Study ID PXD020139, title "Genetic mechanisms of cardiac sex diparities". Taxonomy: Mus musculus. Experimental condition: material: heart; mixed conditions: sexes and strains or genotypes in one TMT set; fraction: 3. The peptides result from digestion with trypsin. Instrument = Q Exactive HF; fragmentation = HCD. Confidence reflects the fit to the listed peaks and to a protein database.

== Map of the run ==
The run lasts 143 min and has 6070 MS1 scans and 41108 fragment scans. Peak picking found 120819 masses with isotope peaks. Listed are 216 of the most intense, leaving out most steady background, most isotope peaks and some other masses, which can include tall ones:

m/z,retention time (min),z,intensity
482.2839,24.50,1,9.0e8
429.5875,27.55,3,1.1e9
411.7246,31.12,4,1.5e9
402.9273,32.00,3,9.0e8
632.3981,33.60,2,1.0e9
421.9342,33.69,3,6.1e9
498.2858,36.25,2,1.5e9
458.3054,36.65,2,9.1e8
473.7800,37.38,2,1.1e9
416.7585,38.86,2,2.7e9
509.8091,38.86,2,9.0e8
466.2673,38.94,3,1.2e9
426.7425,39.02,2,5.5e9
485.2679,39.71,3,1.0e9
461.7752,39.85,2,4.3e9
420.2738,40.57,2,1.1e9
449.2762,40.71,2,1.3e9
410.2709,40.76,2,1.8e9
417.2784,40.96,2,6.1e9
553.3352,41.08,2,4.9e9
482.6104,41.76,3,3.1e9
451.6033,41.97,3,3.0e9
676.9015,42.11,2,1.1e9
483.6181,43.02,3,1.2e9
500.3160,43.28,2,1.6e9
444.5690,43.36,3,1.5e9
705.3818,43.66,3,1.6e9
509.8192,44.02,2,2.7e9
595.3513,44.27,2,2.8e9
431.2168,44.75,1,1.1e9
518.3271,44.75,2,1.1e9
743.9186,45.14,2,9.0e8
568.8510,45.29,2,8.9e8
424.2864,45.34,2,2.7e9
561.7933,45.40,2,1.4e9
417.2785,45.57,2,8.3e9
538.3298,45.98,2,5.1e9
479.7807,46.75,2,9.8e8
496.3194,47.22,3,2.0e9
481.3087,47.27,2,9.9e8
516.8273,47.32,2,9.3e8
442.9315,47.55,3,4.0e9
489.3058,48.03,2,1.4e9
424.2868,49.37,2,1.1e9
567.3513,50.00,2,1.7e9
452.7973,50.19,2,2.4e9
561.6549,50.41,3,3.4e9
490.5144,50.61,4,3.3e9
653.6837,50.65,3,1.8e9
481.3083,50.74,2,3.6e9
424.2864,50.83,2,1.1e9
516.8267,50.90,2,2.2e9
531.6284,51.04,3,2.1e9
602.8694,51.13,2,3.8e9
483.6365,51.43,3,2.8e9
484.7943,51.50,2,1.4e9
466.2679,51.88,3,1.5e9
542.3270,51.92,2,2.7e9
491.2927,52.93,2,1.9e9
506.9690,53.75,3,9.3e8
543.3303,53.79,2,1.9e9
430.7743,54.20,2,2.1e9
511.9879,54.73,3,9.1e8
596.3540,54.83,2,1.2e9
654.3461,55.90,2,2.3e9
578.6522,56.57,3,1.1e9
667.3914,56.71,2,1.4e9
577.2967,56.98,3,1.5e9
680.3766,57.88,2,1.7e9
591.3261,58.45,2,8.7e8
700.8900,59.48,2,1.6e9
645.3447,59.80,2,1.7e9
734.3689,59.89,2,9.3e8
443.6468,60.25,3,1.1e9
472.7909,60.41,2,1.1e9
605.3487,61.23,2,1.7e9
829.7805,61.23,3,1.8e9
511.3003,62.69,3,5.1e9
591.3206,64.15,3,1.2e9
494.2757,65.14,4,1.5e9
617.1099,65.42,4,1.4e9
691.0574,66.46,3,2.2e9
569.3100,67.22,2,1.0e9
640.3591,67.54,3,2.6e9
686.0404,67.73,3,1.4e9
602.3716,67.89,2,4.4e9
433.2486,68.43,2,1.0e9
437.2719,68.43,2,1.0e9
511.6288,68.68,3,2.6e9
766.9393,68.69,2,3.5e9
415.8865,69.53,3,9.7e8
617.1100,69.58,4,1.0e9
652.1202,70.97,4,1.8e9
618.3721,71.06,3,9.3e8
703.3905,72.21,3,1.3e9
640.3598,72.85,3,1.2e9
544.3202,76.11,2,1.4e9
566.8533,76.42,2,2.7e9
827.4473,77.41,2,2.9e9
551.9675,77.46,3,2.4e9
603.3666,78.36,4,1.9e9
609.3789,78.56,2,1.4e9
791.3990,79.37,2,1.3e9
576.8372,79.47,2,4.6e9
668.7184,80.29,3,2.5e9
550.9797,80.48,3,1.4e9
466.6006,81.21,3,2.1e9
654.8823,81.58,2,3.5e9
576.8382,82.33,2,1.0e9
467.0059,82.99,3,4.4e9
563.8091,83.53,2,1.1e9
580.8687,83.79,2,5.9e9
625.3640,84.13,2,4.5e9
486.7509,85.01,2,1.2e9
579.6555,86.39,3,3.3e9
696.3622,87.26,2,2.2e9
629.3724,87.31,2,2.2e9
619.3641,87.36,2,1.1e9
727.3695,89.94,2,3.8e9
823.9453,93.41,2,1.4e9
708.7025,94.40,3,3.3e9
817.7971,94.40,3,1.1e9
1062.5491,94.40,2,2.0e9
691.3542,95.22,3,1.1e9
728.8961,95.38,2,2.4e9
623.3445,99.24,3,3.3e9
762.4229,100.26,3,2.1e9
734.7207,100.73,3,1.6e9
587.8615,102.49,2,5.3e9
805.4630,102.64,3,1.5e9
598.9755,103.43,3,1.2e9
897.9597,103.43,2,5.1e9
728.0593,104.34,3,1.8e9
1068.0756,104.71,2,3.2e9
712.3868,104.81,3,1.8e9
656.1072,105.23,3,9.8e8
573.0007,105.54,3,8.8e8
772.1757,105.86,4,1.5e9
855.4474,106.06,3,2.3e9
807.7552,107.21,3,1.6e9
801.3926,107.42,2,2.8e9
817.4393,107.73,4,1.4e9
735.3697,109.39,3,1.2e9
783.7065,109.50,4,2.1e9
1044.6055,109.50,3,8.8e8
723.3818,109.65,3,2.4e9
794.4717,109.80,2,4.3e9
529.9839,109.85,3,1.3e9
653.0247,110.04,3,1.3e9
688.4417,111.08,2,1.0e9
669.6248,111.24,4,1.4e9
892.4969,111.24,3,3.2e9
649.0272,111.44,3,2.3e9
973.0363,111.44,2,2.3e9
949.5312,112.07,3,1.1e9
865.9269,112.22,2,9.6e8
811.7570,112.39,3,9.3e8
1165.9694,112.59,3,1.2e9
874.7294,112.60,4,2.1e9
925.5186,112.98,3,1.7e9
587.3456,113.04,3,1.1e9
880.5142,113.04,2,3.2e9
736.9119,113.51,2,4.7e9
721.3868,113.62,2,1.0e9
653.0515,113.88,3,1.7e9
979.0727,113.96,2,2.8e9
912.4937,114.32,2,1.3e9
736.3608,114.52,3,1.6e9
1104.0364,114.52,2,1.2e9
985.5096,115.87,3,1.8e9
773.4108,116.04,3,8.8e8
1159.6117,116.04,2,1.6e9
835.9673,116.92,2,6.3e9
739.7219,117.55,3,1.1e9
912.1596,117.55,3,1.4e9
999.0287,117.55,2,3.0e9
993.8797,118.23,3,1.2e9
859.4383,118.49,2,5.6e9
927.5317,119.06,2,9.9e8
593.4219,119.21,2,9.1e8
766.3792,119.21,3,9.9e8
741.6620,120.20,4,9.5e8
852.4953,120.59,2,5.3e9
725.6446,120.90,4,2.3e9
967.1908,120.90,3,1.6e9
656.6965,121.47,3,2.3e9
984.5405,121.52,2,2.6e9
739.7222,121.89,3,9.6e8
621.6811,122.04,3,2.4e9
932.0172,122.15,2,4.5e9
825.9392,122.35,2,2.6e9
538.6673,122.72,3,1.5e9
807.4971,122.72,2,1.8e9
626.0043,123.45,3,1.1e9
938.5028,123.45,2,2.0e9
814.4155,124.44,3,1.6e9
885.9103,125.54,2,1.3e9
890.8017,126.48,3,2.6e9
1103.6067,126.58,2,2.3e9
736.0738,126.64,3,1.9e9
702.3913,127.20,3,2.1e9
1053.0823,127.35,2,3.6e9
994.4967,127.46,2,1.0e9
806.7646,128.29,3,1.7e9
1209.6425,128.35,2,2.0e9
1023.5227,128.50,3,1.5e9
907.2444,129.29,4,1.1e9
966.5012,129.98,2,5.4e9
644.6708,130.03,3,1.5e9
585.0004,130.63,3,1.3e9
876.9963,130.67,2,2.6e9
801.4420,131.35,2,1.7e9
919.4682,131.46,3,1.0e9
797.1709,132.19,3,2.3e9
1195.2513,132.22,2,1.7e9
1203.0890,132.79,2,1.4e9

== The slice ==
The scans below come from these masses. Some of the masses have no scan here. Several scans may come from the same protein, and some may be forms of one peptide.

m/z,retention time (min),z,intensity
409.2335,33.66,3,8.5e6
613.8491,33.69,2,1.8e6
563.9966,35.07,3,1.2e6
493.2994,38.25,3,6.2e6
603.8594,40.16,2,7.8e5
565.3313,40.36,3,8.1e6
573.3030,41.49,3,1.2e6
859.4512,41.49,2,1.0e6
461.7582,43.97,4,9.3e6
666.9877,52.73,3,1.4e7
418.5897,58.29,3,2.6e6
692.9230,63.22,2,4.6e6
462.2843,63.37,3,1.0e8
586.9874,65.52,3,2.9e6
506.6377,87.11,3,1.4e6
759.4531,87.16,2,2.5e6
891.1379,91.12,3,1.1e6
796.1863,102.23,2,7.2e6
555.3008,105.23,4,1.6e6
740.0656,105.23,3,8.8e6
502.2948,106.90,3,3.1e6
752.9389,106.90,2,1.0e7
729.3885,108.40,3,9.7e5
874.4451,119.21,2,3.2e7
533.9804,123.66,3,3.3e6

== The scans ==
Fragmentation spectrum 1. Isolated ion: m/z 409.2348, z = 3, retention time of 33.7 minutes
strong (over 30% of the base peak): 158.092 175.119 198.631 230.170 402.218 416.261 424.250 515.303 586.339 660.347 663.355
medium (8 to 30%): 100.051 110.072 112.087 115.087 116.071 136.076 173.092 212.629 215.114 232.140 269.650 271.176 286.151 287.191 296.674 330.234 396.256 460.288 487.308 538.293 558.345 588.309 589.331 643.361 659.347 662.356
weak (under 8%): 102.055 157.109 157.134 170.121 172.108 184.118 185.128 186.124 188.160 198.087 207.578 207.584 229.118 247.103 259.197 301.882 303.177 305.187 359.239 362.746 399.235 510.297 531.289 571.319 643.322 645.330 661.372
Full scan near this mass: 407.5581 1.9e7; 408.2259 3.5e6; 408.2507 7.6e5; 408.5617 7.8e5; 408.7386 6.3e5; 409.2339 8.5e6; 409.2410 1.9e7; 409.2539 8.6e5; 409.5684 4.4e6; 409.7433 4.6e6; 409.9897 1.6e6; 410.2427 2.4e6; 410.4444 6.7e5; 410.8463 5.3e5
Peptide candidates:
1. (tmt)-GHNVETALR (0.99)
Protein: Heat shock 70 kDa protein 12B (Hspa12b, Q9CZJ2)
Peak annotations: immonium E at 102.06; immonium H at 110.07; immonium R-NH3 at 112.09; y1-H2O+ at 157.11; y1-NH3+ at 158.09; y1+ at 175.12; b2++ at 212.63; tag ion at 230.17; a1+ at 259.20; b3++ at 269.65; y2-NH3+ at 271.18; b1+ at 287.19; y3+ at 359.24; a2+ at 396.26; b2+ at 424.25; y4+ at 460.29; a3+ at 510.30; b3+ at 538.29; y5-H2O+ at 571.32; y5+ at 589.33

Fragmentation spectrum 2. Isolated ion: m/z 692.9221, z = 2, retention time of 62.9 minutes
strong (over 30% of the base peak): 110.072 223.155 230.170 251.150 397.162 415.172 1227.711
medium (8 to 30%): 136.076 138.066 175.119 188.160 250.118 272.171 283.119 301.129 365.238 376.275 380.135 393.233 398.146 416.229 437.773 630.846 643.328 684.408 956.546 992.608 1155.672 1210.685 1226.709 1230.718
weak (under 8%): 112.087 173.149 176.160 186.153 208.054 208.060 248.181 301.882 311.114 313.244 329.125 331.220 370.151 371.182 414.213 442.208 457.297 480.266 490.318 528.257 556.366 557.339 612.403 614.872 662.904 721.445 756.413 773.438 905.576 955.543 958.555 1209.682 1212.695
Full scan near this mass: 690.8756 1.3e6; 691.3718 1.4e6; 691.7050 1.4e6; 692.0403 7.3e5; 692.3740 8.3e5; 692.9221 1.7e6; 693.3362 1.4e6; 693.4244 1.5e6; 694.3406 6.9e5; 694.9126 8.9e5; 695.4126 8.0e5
Peptide candidates:
1. (tmt)-YSYLK(tmt)PR (0.90)
Protein: ATP synthase F(0) complex subunit e, mitochondrial (Atp5me, Q06185)
Peak annotations: immonium R-NH3 at 112.09; immonium Y at 136.08; y1+ at 175.12; tag ion at 230.17; y2+ at 272.17; a1+ at 365.24; b1+ at 393.23; b2+ at 480.27; b5++ at 557.34; y3-NH3+ at 612.40; b3+ at 643.33; parent-NH3++ at 684.41; b4+ at 756.41; y5+ at 905.58; y6+ at 992.61

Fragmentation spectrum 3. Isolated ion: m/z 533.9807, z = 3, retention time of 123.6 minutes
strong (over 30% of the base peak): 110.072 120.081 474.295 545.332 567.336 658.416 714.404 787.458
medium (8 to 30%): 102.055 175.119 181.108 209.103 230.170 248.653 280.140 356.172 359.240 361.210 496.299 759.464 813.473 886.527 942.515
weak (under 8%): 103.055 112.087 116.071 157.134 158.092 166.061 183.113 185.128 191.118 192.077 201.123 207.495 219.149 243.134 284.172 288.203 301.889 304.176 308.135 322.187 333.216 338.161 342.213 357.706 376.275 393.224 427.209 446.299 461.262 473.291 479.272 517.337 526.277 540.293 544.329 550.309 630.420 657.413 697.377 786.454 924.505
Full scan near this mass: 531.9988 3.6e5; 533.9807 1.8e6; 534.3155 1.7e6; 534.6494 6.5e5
Peptide candidates:
1. (tmt)-MLALEVFAHALR (0.99)
Protein: Heat shock 70 kDa protein 12B (Hspa12b, Q9CZJ2)
Peak annotations: immonium E at 102.06; immonium H at 110.07; immonium R-NH3 at 112.09; immonium F at 120.08; internal-LA-CO at 157.13; y1-NH3+ at 158.09; y1+ at 175.12; internal-AH-CO at 181.11; internal-LA at 185.13; internal-AH at 209.10; tag ion at 230.17; internal-LE at 243.13; y4++ at 248.65; internal-AHA at 280.14; y5++ at 284.17; y2+ at 288.20; internal-HAL at 322.19; a1+ at 333.22; y3-NH3+ at 342.21; internal-FAH at 356.17; y6++ at 357.71; y3+ at 359.24; b1+ at 361.21; internal-AHAL at 393.22; internal-FAHA at 427.21; a2+ at 446.30; b2+ at 474.30; y4-NH3+ at 479.27; y4+ at 496.30; a3+ at 517.34; b3+ at 545.33; y5-NH3+ at 550.31; y5+ at 567.34; a4+ at 630.42; b4+ at 658.42; y6-NH3+ at 697.38; y6+ at 714.40; a5+ at 759.46; b5+ at 787.46; y7+ at 813.47; b6+ at 886.53; y8-H2O+ at 924.51; y8+ at 942.52

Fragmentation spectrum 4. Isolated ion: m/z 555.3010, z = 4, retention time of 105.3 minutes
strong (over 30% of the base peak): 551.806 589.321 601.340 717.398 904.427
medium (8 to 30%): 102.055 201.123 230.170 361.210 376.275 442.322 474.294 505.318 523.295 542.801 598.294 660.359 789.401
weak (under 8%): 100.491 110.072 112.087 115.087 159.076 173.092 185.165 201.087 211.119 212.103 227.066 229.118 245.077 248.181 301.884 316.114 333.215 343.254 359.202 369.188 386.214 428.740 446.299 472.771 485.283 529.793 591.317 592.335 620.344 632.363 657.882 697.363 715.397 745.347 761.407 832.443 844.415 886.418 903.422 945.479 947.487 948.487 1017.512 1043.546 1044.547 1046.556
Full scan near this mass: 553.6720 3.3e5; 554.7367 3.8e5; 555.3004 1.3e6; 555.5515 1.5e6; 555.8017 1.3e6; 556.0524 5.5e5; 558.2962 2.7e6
Peptide candidates:
1. (tmt)-MLDAEDIVGTARPDEK(tmt) (0.99)
Protein: Alpha-actinin-1 (Actn1, Q7TPR4)
Peak annotations: immonium E at 102.06; immonium R-NH3 at 112.09; internal-GT at 159.08; internal-TA at 173.09; internal-AE at 201.09; internal-LD-CO at 201.12; internal-ED-H2O at 227.07; internal-LD at 229.12; tag ion at 230.17; internal-ED at 245.08; internal-DAE at 316.11; a1+ at 333.22; y4++ at 359.20; b1+ at 361.21; internal-RPD at 369.19; y1+ at 376.28; internal-GTAR at 386.21; y5-NH3++ at 428.74; a2+ at 446.30; y6++ at 472.77; b2+ at 474.29; y2+ at 505.32; y7++ at 523.30; y8-H2O++ at 542.80; y8++ at 551.81; b3+ at 589.32; y9-H2O++ at 592.34; y9++ at 601.34; y3+ at 620.34; a4+ at 632.36; y10++ at 657.88; b4+ at 660.36; y11++ at 715.40; y4+ at 717.40; a5+ at 761.41; b5+ at 789.40; b6-H2O+ at 886.42; b6+ at 904.43; b7+ at 1017.51

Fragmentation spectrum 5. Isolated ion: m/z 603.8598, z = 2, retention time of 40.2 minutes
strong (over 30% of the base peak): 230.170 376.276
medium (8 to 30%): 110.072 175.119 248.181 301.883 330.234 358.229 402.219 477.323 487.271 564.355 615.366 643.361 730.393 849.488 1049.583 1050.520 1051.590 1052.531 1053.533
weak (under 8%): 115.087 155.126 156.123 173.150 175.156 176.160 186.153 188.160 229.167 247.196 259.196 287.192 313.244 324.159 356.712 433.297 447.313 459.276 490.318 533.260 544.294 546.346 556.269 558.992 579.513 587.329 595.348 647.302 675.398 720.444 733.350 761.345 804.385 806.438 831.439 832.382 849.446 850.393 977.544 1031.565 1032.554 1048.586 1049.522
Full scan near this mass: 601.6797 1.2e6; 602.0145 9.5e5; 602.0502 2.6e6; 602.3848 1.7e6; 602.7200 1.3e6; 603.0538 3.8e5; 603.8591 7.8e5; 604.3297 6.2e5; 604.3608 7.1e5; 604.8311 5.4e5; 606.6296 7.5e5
Peptide candidates:
1. (tmt)-QEGVSTK(tmt) (0.99)
Protein: General transcription factor 3C polypeptide 1 (Gtf3c1, Q8K284)
Peak annotations: tag ion at 230.17; a1+ at 330.23; b1+ at 358.23; y1+ at 376.28; a2+ at 459.28; y2+ at 477.32; b2+ at 487.27; b3+ at 544.29; y3-H2O+ at 546.35; y3+ at 564.36; parent-NH3++ at 595.35; a4+ at 615.37; b4+ at 643.36; y5+ at 720.44; b5+ at 730.39; b6+ at 831.44; y6+ at 849.49
Looks chimeric with: (tmt)-GDMNNAK(tmt), 2+, precursor 604.33. Ions: b2+ at 402.22; y2+ at 447.31; b3+ at 533.26; b4+ at 647.30; y4+ at 675.40; b5+ at 761.35; y5+ at 806.44; b6+ at 832.38

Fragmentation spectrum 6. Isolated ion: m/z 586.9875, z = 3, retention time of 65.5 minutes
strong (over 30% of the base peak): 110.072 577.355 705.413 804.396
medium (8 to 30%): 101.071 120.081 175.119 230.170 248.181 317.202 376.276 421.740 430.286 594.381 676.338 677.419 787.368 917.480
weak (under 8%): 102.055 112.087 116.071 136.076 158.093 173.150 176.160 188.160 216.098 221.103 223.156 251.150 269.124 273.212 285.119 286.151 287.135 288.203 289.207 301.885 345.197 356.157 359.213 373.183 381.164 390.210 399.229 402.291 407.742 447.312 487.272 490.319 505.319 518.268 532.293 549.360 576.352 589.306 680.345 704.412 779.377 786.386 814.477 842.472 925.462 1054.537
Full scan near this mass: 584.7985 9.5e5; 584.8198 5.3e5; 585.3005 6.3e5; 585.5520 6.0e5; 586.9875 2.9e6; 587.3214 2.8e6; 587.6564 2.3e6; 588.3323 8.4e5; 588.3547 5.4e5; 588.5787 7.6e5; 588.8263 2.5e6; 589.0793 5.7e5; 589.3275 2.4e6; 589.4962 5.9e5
Peptide candidates:
1. (tmt)-SIFQHIQSAQSQR (0.99)
Protein: Thyroid hormone receptor-associated protein 3 (Thrap3, Q569Z6)
Peak annotations: immonium Q at 101.07; immonium H at 110.07; immonium R-NH3 at 112.09; immonium F at 120.08; y1-NH3+ at 158.09; y1+ at 175.12; internal-QS at 216.10; internal-HI-CO at 223.16; tag ion at 230.17; internal-HI at 251.15; internal-QSA-H2O at 269.12; y2-NH3+ at 286.15; internal-QSA at 287.14; a1+ at 289.21; b1+ at 317.20; y3-NH3+ at 373.18; y3+ at 390.21; a2+ at 402.29; b5++ at 421.74; b2+ at 430.29; y4+ at 518.27; a3+ at 549.36; b3+ at 577.36; y5+ at 589.31; y6+ at 676.34; a4+ at 677.42; b4+ at 705.41; y7-H2O+ at 786.39; y7-NH3+ at 787.37; y7+ at 804.40; a5+ at 814.48; b5+ at 842.47; y8+ at 917.48; y9+ at 1054.54

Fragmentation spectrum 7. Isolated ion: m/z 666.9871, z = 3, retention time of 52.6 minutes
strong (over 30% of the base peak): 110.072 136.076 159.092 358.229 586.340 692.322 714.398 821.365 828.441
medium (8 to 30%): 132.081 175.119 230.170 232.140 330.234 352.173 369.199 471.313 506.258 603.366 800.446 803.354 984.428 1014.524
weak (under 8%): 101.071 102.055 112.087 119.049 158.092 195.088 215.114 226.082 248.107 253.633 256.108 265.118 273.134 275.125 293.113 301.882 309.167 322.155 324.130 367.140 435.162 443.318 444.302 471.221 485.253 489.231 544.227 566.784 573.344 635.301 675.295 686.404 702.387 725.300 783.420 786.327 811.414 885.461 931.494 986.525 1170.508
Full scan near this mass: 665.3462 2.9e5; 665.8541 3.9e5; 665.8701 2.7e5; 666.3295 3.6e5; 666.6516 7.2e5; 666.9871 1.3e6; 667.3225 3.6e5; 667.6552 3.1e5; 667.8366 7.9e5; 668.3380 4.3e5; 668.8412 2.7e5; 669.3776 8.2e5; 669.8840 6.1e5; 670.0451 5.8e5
Peptide candidates: no reliable match

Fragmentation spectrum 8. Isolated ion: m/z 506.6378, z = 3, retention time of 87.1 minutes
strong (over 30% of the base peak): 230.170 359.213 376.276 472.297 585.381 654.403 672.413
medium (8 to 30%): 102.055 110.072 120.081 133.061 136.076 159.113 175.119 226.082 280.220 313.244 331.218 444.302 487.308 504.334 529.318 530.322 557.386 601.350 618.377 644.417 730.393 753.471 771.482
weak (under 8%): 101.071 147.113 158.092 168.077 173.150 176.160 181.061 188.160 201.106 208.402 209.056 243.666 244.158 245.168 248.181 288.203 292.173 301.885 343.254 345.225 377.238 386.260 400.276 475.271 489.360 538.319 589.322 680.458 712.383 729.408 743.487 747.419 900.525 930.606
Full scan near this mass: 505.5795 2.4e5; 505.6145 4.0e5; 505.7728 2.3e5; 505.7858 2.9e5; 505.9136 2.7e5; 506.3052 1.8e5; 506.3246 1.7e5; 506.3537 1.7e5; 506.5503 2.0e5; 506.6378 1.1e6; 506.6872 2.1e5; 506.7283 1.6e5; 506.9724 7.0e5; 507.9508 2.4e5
Peptide candidates:
1. (tmt)-ELLSVENQK(tmt) (0.99)
Protein: CAP-Gly domain-containing linker protein 1 (Clip1, Q922J3)
Peak annotations: immonium Q at 101.07; immonium E at 102.06; tag ion at 230.17; y2-NH3++ at 244.16; a1+ at 331.22; b1+ at 359.21; y1+ at 376.28; a2+ at 444.30; b2+ at 472.30; y2-NH3+ at 487.31; y2+ at 504.33; a3+ at 557.39; b3+ at 585.38; y3-NH3+ at 601.35; y3+ at 618.38; a4+ at 644.42; b4-H2O+ at 654.40; b4+ at 672.41; y4-H2O+ at 729.41; y4-NH3+ at 730.39; a5+ at 743.49; y4+ at 747.42; b5-H2O+ at 753.47; b5+ at 771.48; b6+ at 900.53

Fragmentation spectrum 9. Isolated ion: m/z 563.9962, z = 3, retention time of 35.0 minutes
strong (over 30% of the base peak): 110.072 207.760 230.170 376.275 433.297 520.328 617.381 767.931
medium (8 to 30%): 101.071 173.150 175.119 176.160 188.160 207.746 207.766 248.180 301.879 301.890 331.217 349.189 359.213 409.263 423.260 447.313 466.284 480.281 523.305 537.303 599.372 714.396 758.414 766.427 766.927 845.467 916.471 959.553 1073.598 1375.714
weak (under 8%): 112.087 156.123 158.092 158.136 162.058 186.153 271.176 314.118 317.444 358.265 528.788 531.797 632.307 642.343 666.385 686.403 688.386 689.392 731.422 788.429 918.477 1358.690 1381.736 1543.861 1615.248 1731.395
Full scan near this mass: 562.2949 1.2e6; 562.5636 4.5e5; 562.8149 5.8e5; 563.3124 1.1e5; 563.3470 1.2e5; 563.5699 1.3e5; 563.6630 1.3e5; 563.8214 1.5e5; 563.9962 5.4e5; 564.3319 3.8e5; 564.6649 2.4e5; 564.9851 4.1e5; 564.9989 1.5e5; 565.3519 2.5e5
Peptide candidates:
1. (tmt)-EK(tmt)ENNPSGK(tmt) (0.99)
Protein: Lysine-specific demethylase 2A (Kdm2a, P59997)
Peak annotations: tag ion at 230.17; a1+ at 331.22; y1-H2O+ at 358.27; b1+ at 359.21; y1+ at 376.28; b3++ at 423.26; y2+ at 433.30; b4++ at 480.28; y3+ at 520.33; b5-NH3++ at 528.79; b5++ at 537.30; y4-H2O+ at 599.37; y4+ at 617.38; y8++ at 666.39; y5-NH3+ at 714.40; y5+ at 731.42; y6+ at 845.47; b4+ at 959.55; b5+ at 1073.60

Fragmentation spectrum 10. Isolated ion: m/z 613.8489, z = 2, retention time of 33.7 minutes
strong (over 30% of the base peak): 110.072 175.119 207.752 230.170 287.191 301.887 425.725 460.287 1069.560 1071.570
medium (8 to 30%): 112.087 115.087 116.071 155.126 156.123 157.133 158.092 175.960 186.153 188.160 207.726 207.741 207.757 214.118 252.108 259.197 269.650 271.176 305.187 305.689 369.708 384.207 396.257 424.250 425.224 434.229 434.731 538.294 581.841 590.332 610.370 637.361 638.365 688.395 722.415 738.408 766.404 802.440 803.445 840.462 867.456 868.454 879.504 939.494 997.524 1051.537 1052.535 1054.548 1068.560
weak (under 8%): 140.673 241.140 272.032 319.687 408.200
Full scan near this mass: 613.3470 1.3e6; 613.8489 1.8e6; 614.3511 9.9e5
Peptide candidates:
1. (tmt)-GHNVETALR isolated at M+1 (0.99)
Protein: Heat shock 70 kDa protein 12B (Hspa12b, Q9CZJ2)
Peak annotations: immonium H at 110.07; immonium R-NH3 at 112.09; y1-NH3+ at 158.09; y1+ at 175.12; tag ion at 230.17; a1+ at 259.20; y2-NH3+ at 271.18; b1+ at 287.19; a2+ at 396.26; b2+ at 424.25; b6-H2O++ at 425.22; b6-H2O++ iso1 at 425.73; b6++ at 434.23; b6++ iso1 at 434.73; y4+ at 460.29; b3+ at 538.29; b4+ at 637.36; b4+ iso1 at 638.37; y6+ at 688.40; a5+ at 738.41; b5+ at 766.40; y7+ at 802.44; y7+ iso1 at 803.45; b6+ at 867.46; b6+ iso1 at 868.45; y8+ at 939.49

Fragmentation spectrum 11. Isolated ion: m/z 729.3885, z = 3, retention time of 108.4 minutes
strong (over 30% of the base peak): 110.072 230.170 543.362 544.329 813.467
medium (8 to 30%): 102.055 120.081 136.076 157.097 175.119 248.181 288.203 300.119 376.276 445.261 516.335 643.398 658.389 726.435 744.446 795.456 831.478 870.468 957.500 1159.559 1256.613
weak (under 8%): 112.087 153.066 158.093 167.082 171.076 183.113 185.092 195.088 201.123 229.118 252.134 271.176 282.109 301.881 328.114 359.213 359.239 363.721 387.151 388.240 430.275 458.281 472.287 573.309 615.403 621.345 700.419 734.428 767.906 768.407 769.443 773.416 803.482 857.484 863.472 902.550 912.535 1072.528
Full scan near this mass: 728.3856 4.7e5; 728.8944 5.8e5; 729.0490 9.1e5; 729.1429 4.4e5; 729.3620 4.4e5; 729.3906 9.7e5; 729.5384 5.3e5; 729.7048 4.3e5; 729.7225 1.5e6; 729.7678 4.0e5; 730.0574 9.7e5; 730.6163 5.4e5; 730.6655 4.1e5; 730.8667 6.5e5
Peptide candidates:
1. (tmt)-GTGVVTSVPSDSPDDLAALR (0.99)
Protein: Leucine--tRNA ligase, cytoplasmic (Lars1, Q8BMJ2)
Peak annotations: immonium R-NH3 at 112.09; internal-GV at 157.10; y1-NH3+ at 158.09; internal-PS-H2O at 167.08; y1+ at 175.12; internal-VT-H2O at 183.11; internal-PS at 185.09; internal-VT at 201.12; internal-DL at 229.12; tag ion at 230.17; y2-NH3+ at 271.18; internal-PSD-H2O at 282.11; y2+ at 288.20; internal-PSD at 300.12; internal-PDD at 328.11; y3+ at 359.24; internal-PSDS at 387.15; b2+ at 388.24; y4+ at 430.28; b3+ at 445.26; a4+ at 516.34; y5+ at 543.36; b4+ at 544.33; a5+ at 615.40; b5+ at 643.40; y6+ at 658.39; b6-H2O+ at 726.44; b6+ at 744.45; y7+ at 773.42; a7+ at 803.48; b7-H2O+ at 813.47; b7+ at 831.48; y8+ at 870.47; b8-H2O+ at 912.54; y9+ at 957.50; y10+ at 1072.53; y11+ at 1159.56; y12+ at 1256.61

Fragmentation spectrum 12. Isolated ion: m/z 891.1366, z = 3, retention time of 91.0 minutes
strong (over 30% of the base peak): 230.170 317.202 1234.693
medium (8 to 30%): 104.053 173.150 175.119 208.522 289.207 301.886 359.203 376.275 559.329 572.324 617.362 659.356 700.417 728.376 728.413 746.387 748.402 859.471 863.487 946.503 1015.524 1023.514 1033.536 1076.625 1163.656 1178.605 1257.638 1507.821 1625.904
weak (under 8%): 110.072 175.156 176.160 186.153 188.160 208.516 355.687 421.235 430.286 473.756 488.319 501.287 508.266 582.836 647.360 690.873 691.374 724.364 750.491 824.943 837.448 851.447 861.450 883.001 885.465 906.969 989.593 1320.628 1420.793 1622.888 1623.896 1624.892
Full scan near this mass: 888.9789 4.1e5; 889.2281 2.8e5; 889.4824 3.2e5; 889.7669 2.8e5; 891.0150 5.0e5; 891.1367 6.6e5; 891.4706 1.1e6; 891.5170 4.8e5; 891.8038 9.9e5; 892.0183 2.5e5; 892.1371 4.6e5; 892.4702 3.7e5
Peptide candidates:
1. (tmt)-SPSASSLSSMSSVASSVSSK(tmt)PSR (0.99)
Protein: CAP-Gly domain-containing linker protein 1 (Clip1, Q922J3)
Peak annotations: immonium M at 104.05; y1+ at 175.12; tag ion at 230.17; a1+ at 289.21; b1+ at 317.20; y3+ at 359.20; b3+ at 501.29; b4+ at 572.32; b5+ at 659.36; b6-H2O+ at 728.38; b6+ at 746.39; b7+ at 859.47; parent-NH3+++ at 885.47; y16++ at 906.97; b8+ at 946.50; y7+ at 989.59; b9-H2O+ at 1015.52; b9+ at 1033.54; y8+ at 1076.63; y9+ at 1163.66; y10+ at 1234.69; b12-H2O+ at 1320.63; y12+ at 1420.79; y13+ at 1507.82

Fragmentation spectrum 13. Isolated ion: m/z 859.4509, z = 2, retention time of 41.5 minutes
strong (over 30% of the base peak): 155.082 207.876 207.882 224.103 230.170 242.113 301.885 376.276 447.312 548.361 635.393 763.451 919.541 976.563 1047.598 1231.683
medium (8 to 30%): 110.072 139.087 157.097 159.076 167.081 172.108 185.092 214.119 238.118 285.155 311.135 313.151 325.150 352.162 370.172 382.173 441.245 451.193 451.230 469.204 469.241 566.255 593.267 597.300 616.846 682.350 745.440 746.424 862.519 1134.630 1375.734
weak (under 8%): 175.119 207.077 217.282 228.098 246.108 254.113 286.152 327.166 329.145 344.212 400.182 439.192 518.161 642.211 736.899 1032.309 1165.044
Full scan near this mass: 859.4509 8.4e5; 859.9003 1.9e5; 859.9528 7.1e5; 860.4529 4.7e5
Peptide candidates:
1. TGSPGSPSAGGVQSTAK(tmt) (0.99)
Protein: Cytoplasmic dynein 1 light intermediate chain 2 (Dync1li2, Q6PDL0)
Peak annotations: internal-PG at 155.08; internal-GV at 157.10; b2+ at 159.08; internal-SP-H2O at 167.08; internal-SP at 185.09; internal-GGV at 214.12; internal-GSP-H2O at 224.10; b3-H2O+ at 228.10; tag ion at 230.17; internal-GSP at 242.11; b3+ at 246.11; internal-GVQ at 285.16; internal-PSAG at 313.15; b4-H2O+ at 325.15; internal-SPGS at 329.15; internal-PSAGG at 370.17; y1+ at 376.28; b5-H2O+ at 382.17; b5+ at 400.18; y2+ at 447.31; b6-H2O+ at 469.20; internal-PSAGGV at 469.24; y3+ at 548.36; b7-H2O+ at 566.26; y4+ at 635.39; y14++ at 736.90; y5-H2O+ at 745.44; y5-NH3+ at 746.42; y5+ at 763.45; y6+ at 862.52; y7+ at 919.54; y8+ at 976.56; y9+ at 1047.60; y10+ at 1134.63; y11+ at 1231.68; y13+ at 1375.73

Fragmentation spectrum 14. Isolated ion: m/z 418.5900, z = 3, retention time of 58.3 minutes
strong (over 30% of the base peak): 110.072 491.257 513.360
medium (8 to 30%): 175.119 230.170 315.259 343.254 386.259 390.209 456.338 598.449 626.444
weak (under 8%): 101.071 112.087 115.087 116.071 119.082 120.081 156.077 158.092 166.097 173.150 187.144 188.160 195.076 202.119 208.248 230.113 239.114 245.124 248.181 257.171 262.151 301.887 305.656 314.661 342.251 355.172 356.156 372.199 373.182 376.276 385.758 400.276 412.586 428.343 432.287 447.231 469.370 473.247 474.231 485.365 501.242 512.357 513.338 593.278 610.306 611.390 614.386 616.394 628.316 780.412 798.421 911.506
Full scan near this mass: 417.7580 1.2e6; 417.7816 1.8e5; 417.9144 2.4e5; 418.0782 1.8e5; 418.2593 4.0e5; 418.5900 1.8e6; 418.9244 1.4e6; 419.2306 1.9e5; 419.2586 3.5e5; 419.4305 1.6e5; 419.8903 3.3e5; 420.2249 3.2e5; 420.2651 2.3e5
Peptide candidates:
1. (tmt)-LLGLHTQSR (0.99)
Protein: SWI/SNF-related matrix-associated actin-dependent regulator of chromatin subfamily D member 3 (Smarcd3, Q6P9Z1)
Peak annotations: immonium Q at 101.07; immonium H at 110.07; immonium R-NH3 at 112.09; y1-NH3+ at 158.09; y1+ at 175.12; internal-TQ-CO at 202.12; internal-TQ at 230.11; tag ion at 230.17; internal-HT at 239.11; y2-NH3+ at 245.12; y2+ at 262.15; y5-H2O++ at 305.66; y5++ at 314.66; a1+ at 315.26; b1+ at 343.25; y3-H2O+ at 372.20; y3-NH3+ at 373.18; y3+ at 390.21; parent-H2O+++ at 412.59; a2+ at 428.34; b2+ at 456.34; y4-H2O+ at 473.25; y4-NH3+ at 474.23; a3+ at 485.37; y4+ at 491.26; b3+ at 513.36; a4+ at 598.45; y5-H2O+ at 610.31; b4+ at 626.44; y5+ at 628.32; y7-H2O+ at 780.41; y7+ at 798.42; y8+ at 911.51

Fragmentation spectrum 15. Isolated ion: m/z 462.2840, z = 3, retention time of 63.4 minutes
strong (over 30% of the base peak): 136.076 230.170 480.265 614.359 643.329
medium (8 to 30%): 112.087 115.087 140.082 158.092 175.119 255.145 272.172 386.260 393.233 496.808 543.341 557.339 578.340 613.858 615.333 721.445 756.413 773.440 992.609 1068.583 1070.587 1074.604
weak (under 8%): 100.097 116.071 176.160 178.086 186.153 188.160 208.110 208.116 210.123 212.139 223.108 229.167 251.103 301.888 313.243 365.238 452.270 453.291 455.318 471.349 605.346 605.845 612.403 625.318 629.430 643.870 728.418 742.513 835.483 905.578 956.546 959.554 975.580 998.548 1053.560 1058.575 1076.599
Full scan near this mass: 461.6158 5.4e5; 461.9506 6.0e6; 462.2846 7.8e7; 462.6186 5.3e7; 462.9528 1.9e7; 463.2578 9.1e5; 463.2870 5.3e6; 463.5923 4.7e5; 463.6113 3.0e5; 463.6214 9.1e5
The same neutral mass as scan 2, in a different charge state and at about the same time. Recurring here: that scan's b2+, b3+, b4+, b5++, y1+, y2+, y5+ and y6+.
Peptide candidates:
1. (tmt)-YSYLK(tmt)PR (0.99)
Protein: ATP synthase F(0) complex subunit e, mitochondrial (Atp5me, Q06185)
Peak annotations: immonium R-NH3 at 112.09; immonium Y at 136.08; y1-NH3+ at 158.09; y1+ at 175.12; internal-SY-CO at 223.11; tag ion at 230.17; internal-SY at 251.10; y2-NH3+ at 255.15; y2+ at 272.17; a1+ at 365.24; b1+ at 393.23; a2+ at 452.27; y5++ at 453.29; internal-K(tmt)P at 455.32; internal-LK(tmt) at 471.35; b2+ at 480.27; y6++ at 496.81; b5++ at 557.34; y3-NH3+ at 612.40; a3+ at 615.33; b3-H2O+ at 625.32; y3+ at 629.43; b3+ at 643.33; internal-SYLK(tmt) at 721.45; a4+ at 728.42; y4+ at 742.51; b4+ at 756.41; y5+ at 905.58; y6-NH3+ at 975.58; y6+ at 992.61

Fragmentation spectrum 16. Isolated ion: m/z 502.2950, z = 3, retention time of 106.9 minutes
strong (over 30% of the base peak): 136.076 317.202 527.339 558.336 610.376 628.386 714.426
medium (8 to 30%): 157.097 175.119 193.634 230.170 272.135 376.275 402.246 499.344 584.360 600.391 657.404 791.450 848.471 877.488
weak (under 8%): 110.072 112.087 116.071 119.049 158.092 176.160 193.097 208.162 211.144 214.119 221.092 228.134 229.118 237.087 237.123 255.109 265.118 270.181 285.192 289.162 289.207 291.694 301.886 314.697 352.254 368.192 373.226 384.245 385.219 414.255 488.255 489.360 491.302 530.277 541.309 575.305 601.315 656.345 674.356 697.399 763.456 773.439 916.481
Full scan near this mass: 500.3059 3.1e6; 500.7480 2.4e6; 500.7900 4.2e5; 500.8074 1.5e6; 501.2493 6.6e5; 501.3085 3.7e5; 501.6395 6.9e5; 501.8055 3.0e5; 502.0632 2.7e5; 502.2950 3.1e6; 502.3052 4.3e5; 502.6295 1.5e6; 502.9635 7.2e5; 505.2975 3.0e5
Peptide candidates:
1. (tmt)-SPLTYGVGVLNR (0.99)
Protein: Heat shock 70 kDa protein 12B (Hspa12b, Q9CZJ2) (or a close relative)
Peak annotations: immonium R-NH3 at 112.09; immonium Y at 136.08; internal-GV at 157.10; y1-NH3+ at 158.09; y1+ at 175.12; internal-YG-CO at 193.10; internal-PL at 211.14; internal-GVG at 214.12; internal-YG at 221.09; internal-LN at 228.13; tag ion at 230.17; internal-TY-CO at 237.12; internal-TY at 265.12; internal-GVL at 270.18; y2-NH3+ at 272.14; y2+ at 289.16; a1+ at 289.21; b1+ at 317.20; y3-NH3+ at 385.22; y3+ at 402.25; b2+ at 414.26; a3+ at 499.34; b3+ at 527.34; y5-NH3+ at 541.31; y5+ at 558.34; a4+ at 600.39; b4-H2O+ at 610.38; b4+ at 628.39; y6+ at 657.40; y7-NH3+ at 697.40; y7+ at 714.43; a5+ at 763.46; b5-H2O+ at 773.44; b5+ at 791.45; b6+ at 848.47; y8+ at 877.49

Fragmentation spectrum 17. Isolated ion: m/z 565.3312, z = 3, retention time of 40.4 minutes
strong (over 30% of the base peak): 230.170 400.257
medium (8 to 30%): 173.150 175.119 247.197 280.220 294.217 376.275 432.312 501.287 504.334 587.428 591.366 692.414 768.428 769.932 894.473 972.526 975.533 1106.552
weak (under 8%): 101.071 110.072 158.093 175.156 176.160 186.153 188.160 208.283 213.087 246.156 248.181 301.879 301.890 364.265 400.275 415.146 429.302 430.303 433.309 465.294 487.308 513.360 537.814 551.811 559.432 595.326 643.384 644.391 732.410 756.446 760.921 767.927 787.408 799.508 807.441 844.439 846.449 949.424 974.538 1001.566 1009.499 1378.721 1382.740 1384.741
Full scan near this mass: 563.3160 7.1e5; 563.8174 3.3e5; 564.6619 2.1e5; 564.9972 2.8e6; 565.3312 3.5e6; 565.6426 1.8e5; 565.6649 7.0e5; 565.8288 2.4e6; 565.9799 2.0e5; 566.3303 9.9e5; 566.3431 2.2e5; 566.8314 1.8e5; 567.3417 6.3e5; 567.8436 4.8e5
Peptide candidates:
1. (tmt)-K(tmt)PDSDTSQK(tmt) isolated at M+1 (0.99)
Protein: Isoform 2 of Aspartyl/asparaginyl beta-hydroxylase (Asph, Q8BSY0-2) (or a close relative)
Peak annotations: immonium Q at 101.07; internal-PD at 213.09; tag ion at 230.17; b1++ at 294.22; y1+ at 376.28; b3++ at 400.26; internal-PDSD at 415.15; y2-NH3+ at 487.31; b5++ at 501.29; y2+ at 504.33; b6++ at 551.81; a1+ at 559.43; b1+ at 587.43; y3+ at 591.37; b7++ at 595.33; y4+ at 692.41; b3+ at 799.51; y5+ at 807.44; y6+ at 894.47; b5+ at 1001.57; y7+ at 1009.50; y8+ at 1106.55

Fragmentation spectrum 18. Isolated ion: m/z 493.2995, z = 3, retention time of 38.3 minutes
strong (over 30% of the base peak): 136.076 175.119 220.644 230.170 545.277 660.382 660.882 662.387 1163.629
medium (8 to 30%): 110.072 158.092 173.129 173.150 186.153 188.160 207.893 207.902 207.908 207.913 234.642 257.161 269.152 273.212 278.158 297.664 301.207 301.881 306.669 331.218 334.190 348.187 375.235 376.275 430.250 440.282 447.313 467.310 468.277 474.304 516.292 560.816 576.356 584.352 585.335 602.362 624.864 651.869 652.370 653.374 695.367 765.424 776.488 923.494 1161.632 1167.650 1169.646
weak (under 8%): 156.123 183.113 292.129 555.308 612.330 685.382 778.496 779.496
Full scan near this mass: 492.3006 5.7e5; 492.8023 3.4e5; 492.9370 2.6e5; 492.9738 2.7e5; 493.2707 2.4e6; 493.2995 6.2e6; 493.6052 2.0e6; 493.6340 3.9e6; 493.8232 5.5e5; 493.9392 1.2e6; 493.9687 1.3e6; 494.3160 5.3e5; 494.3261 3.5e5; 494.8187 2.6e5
Peptide candidates:
1. (tmt)-AEDK(tmt)EAK(tmt) (0.90)
Protein: Isoform 2 of Aspartyl/asparaginyl beta-hydroxylase (Asph, Q8BSY0-2) (or a close relative)
Peak annotations: tag ion at 230.17; a1+ at 273.21; b1+ at 301.21; y1+ at 376.28; b2+ at 430.25; y2+ at 447.31; y4++ at 467.31; b5++ at 516.29; b3+ at 545.28; y3+ at 576.36
Looks chimeric with: (tmt)-THSGTYQVTVR, 3+, precursor 493.27. Ions: y1+ at 175.12; y3+ at 375.24; b2+ at 468.28; y4+ at 474.30; b3+ at 555.31; y5+ at 602.36; b4+ at 612.33; y6+ at 765.42; y8+ at 923.49

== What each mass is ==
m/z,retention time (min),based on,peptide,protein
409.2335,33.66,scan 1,(tmt)-GHNVETALR,Hspa12b
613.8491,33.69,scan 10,(tmt)-GHNVETALR isolated at M+1,Hspa12b
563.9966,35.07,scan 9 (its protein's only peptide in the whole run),(tmt)-EK(tmt)ENNPSGK(tmt),Kdm2a (rests on one peptide)
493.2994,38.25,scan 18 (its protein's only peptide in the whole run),(tmt)-AEDK(tmt)EAK(tmt),Asph (or a close relative) (rests on one peptide)
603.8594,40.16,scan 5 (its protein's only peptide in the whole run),(tmt)-QEGVSTK(tmt),Gtf3c1 (rests on one peptide)
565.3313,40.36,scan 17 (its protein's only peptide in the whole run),(tmt)-K(tmt)PDSDTSQK(tmt) isolated at M+1,Asph (or a close relative) (rests on one peptide)
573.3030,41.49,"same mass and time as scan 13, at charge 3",TGSPGSPSAGGVQSTAK(tmt),Dync1li2
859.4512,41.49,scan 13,TGSPGSPSAGGVQSTAK(tmt),Dync1li2
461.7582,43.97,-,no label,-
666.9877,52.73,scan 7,no label,-
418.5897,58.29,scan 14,(tmt)-LLGLHTQSR,Smarcd3
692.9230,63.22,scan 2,(tmt)-YSYLK(tmt)PR,Atp5me
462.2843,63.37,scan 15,(tmt)-YSYLK(tmt)PR,Atp5me
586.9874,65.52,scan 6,(tmt)-SIFQHIQSAQSQR,Thrap3
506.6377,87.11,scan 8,(tmt)-ELLSVENQK(tmt),Clip1
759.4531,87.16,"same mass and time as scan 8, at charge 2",(tmt)-ELLSVENQK(tmt),Clip1
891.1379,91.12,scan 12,(tmt)-SPSASSLSSMSSVASSVSSK(tmt)PSR,Clip1
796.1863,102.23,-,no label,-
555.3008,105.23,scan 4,(tmt)-MLDAEDIVGTARPDEK(tmt),Actn1
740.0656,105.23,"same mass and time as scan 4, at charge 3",(tmt)-MLDAEDIVGTARPDEK(tmt),Actn1
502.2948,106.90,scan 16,(tmt)-SPLTYGVGVLNR,Hspa12b (or a close relative)
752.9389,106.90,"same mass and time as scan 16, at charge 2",(tmt)-SPLTYGVGVLNR,Hspa12b (or a close relative)
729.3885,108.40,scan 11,(tmt)-GTGVVTSVPSDSPDDLAALR,Lars1
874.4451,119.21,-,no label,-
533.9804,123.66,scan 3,(tmt)-MLALEVFAHALR,Hspa12b

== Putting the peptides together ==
- Scans 1, 3, 10 and 16: 3 peptides of Heat shock 70 kDa protein 12B (Hspa12b, Q9CZJ2). These scans cover residues 167-178, 423-431 and 539-550 of its 685 residues. 1 of the peptides could also come from a close relative.
- Scans 8 and 12: 2 peptides of CAP-Gly domain-containing linker protein 1 (Clip1, Q922J3). These scans cover residues 309-331 and 1095-1103 of its 1391 residues.
- Scans 17 and 18: 2 peptides of Isoform 2 of Aspartyl/asparaginyl beta-hydroxylase (Asph, Q8BSY0-2). These scans cover residues 2-8 and 132-140 of its 207 residues. Each could also come from a close relative.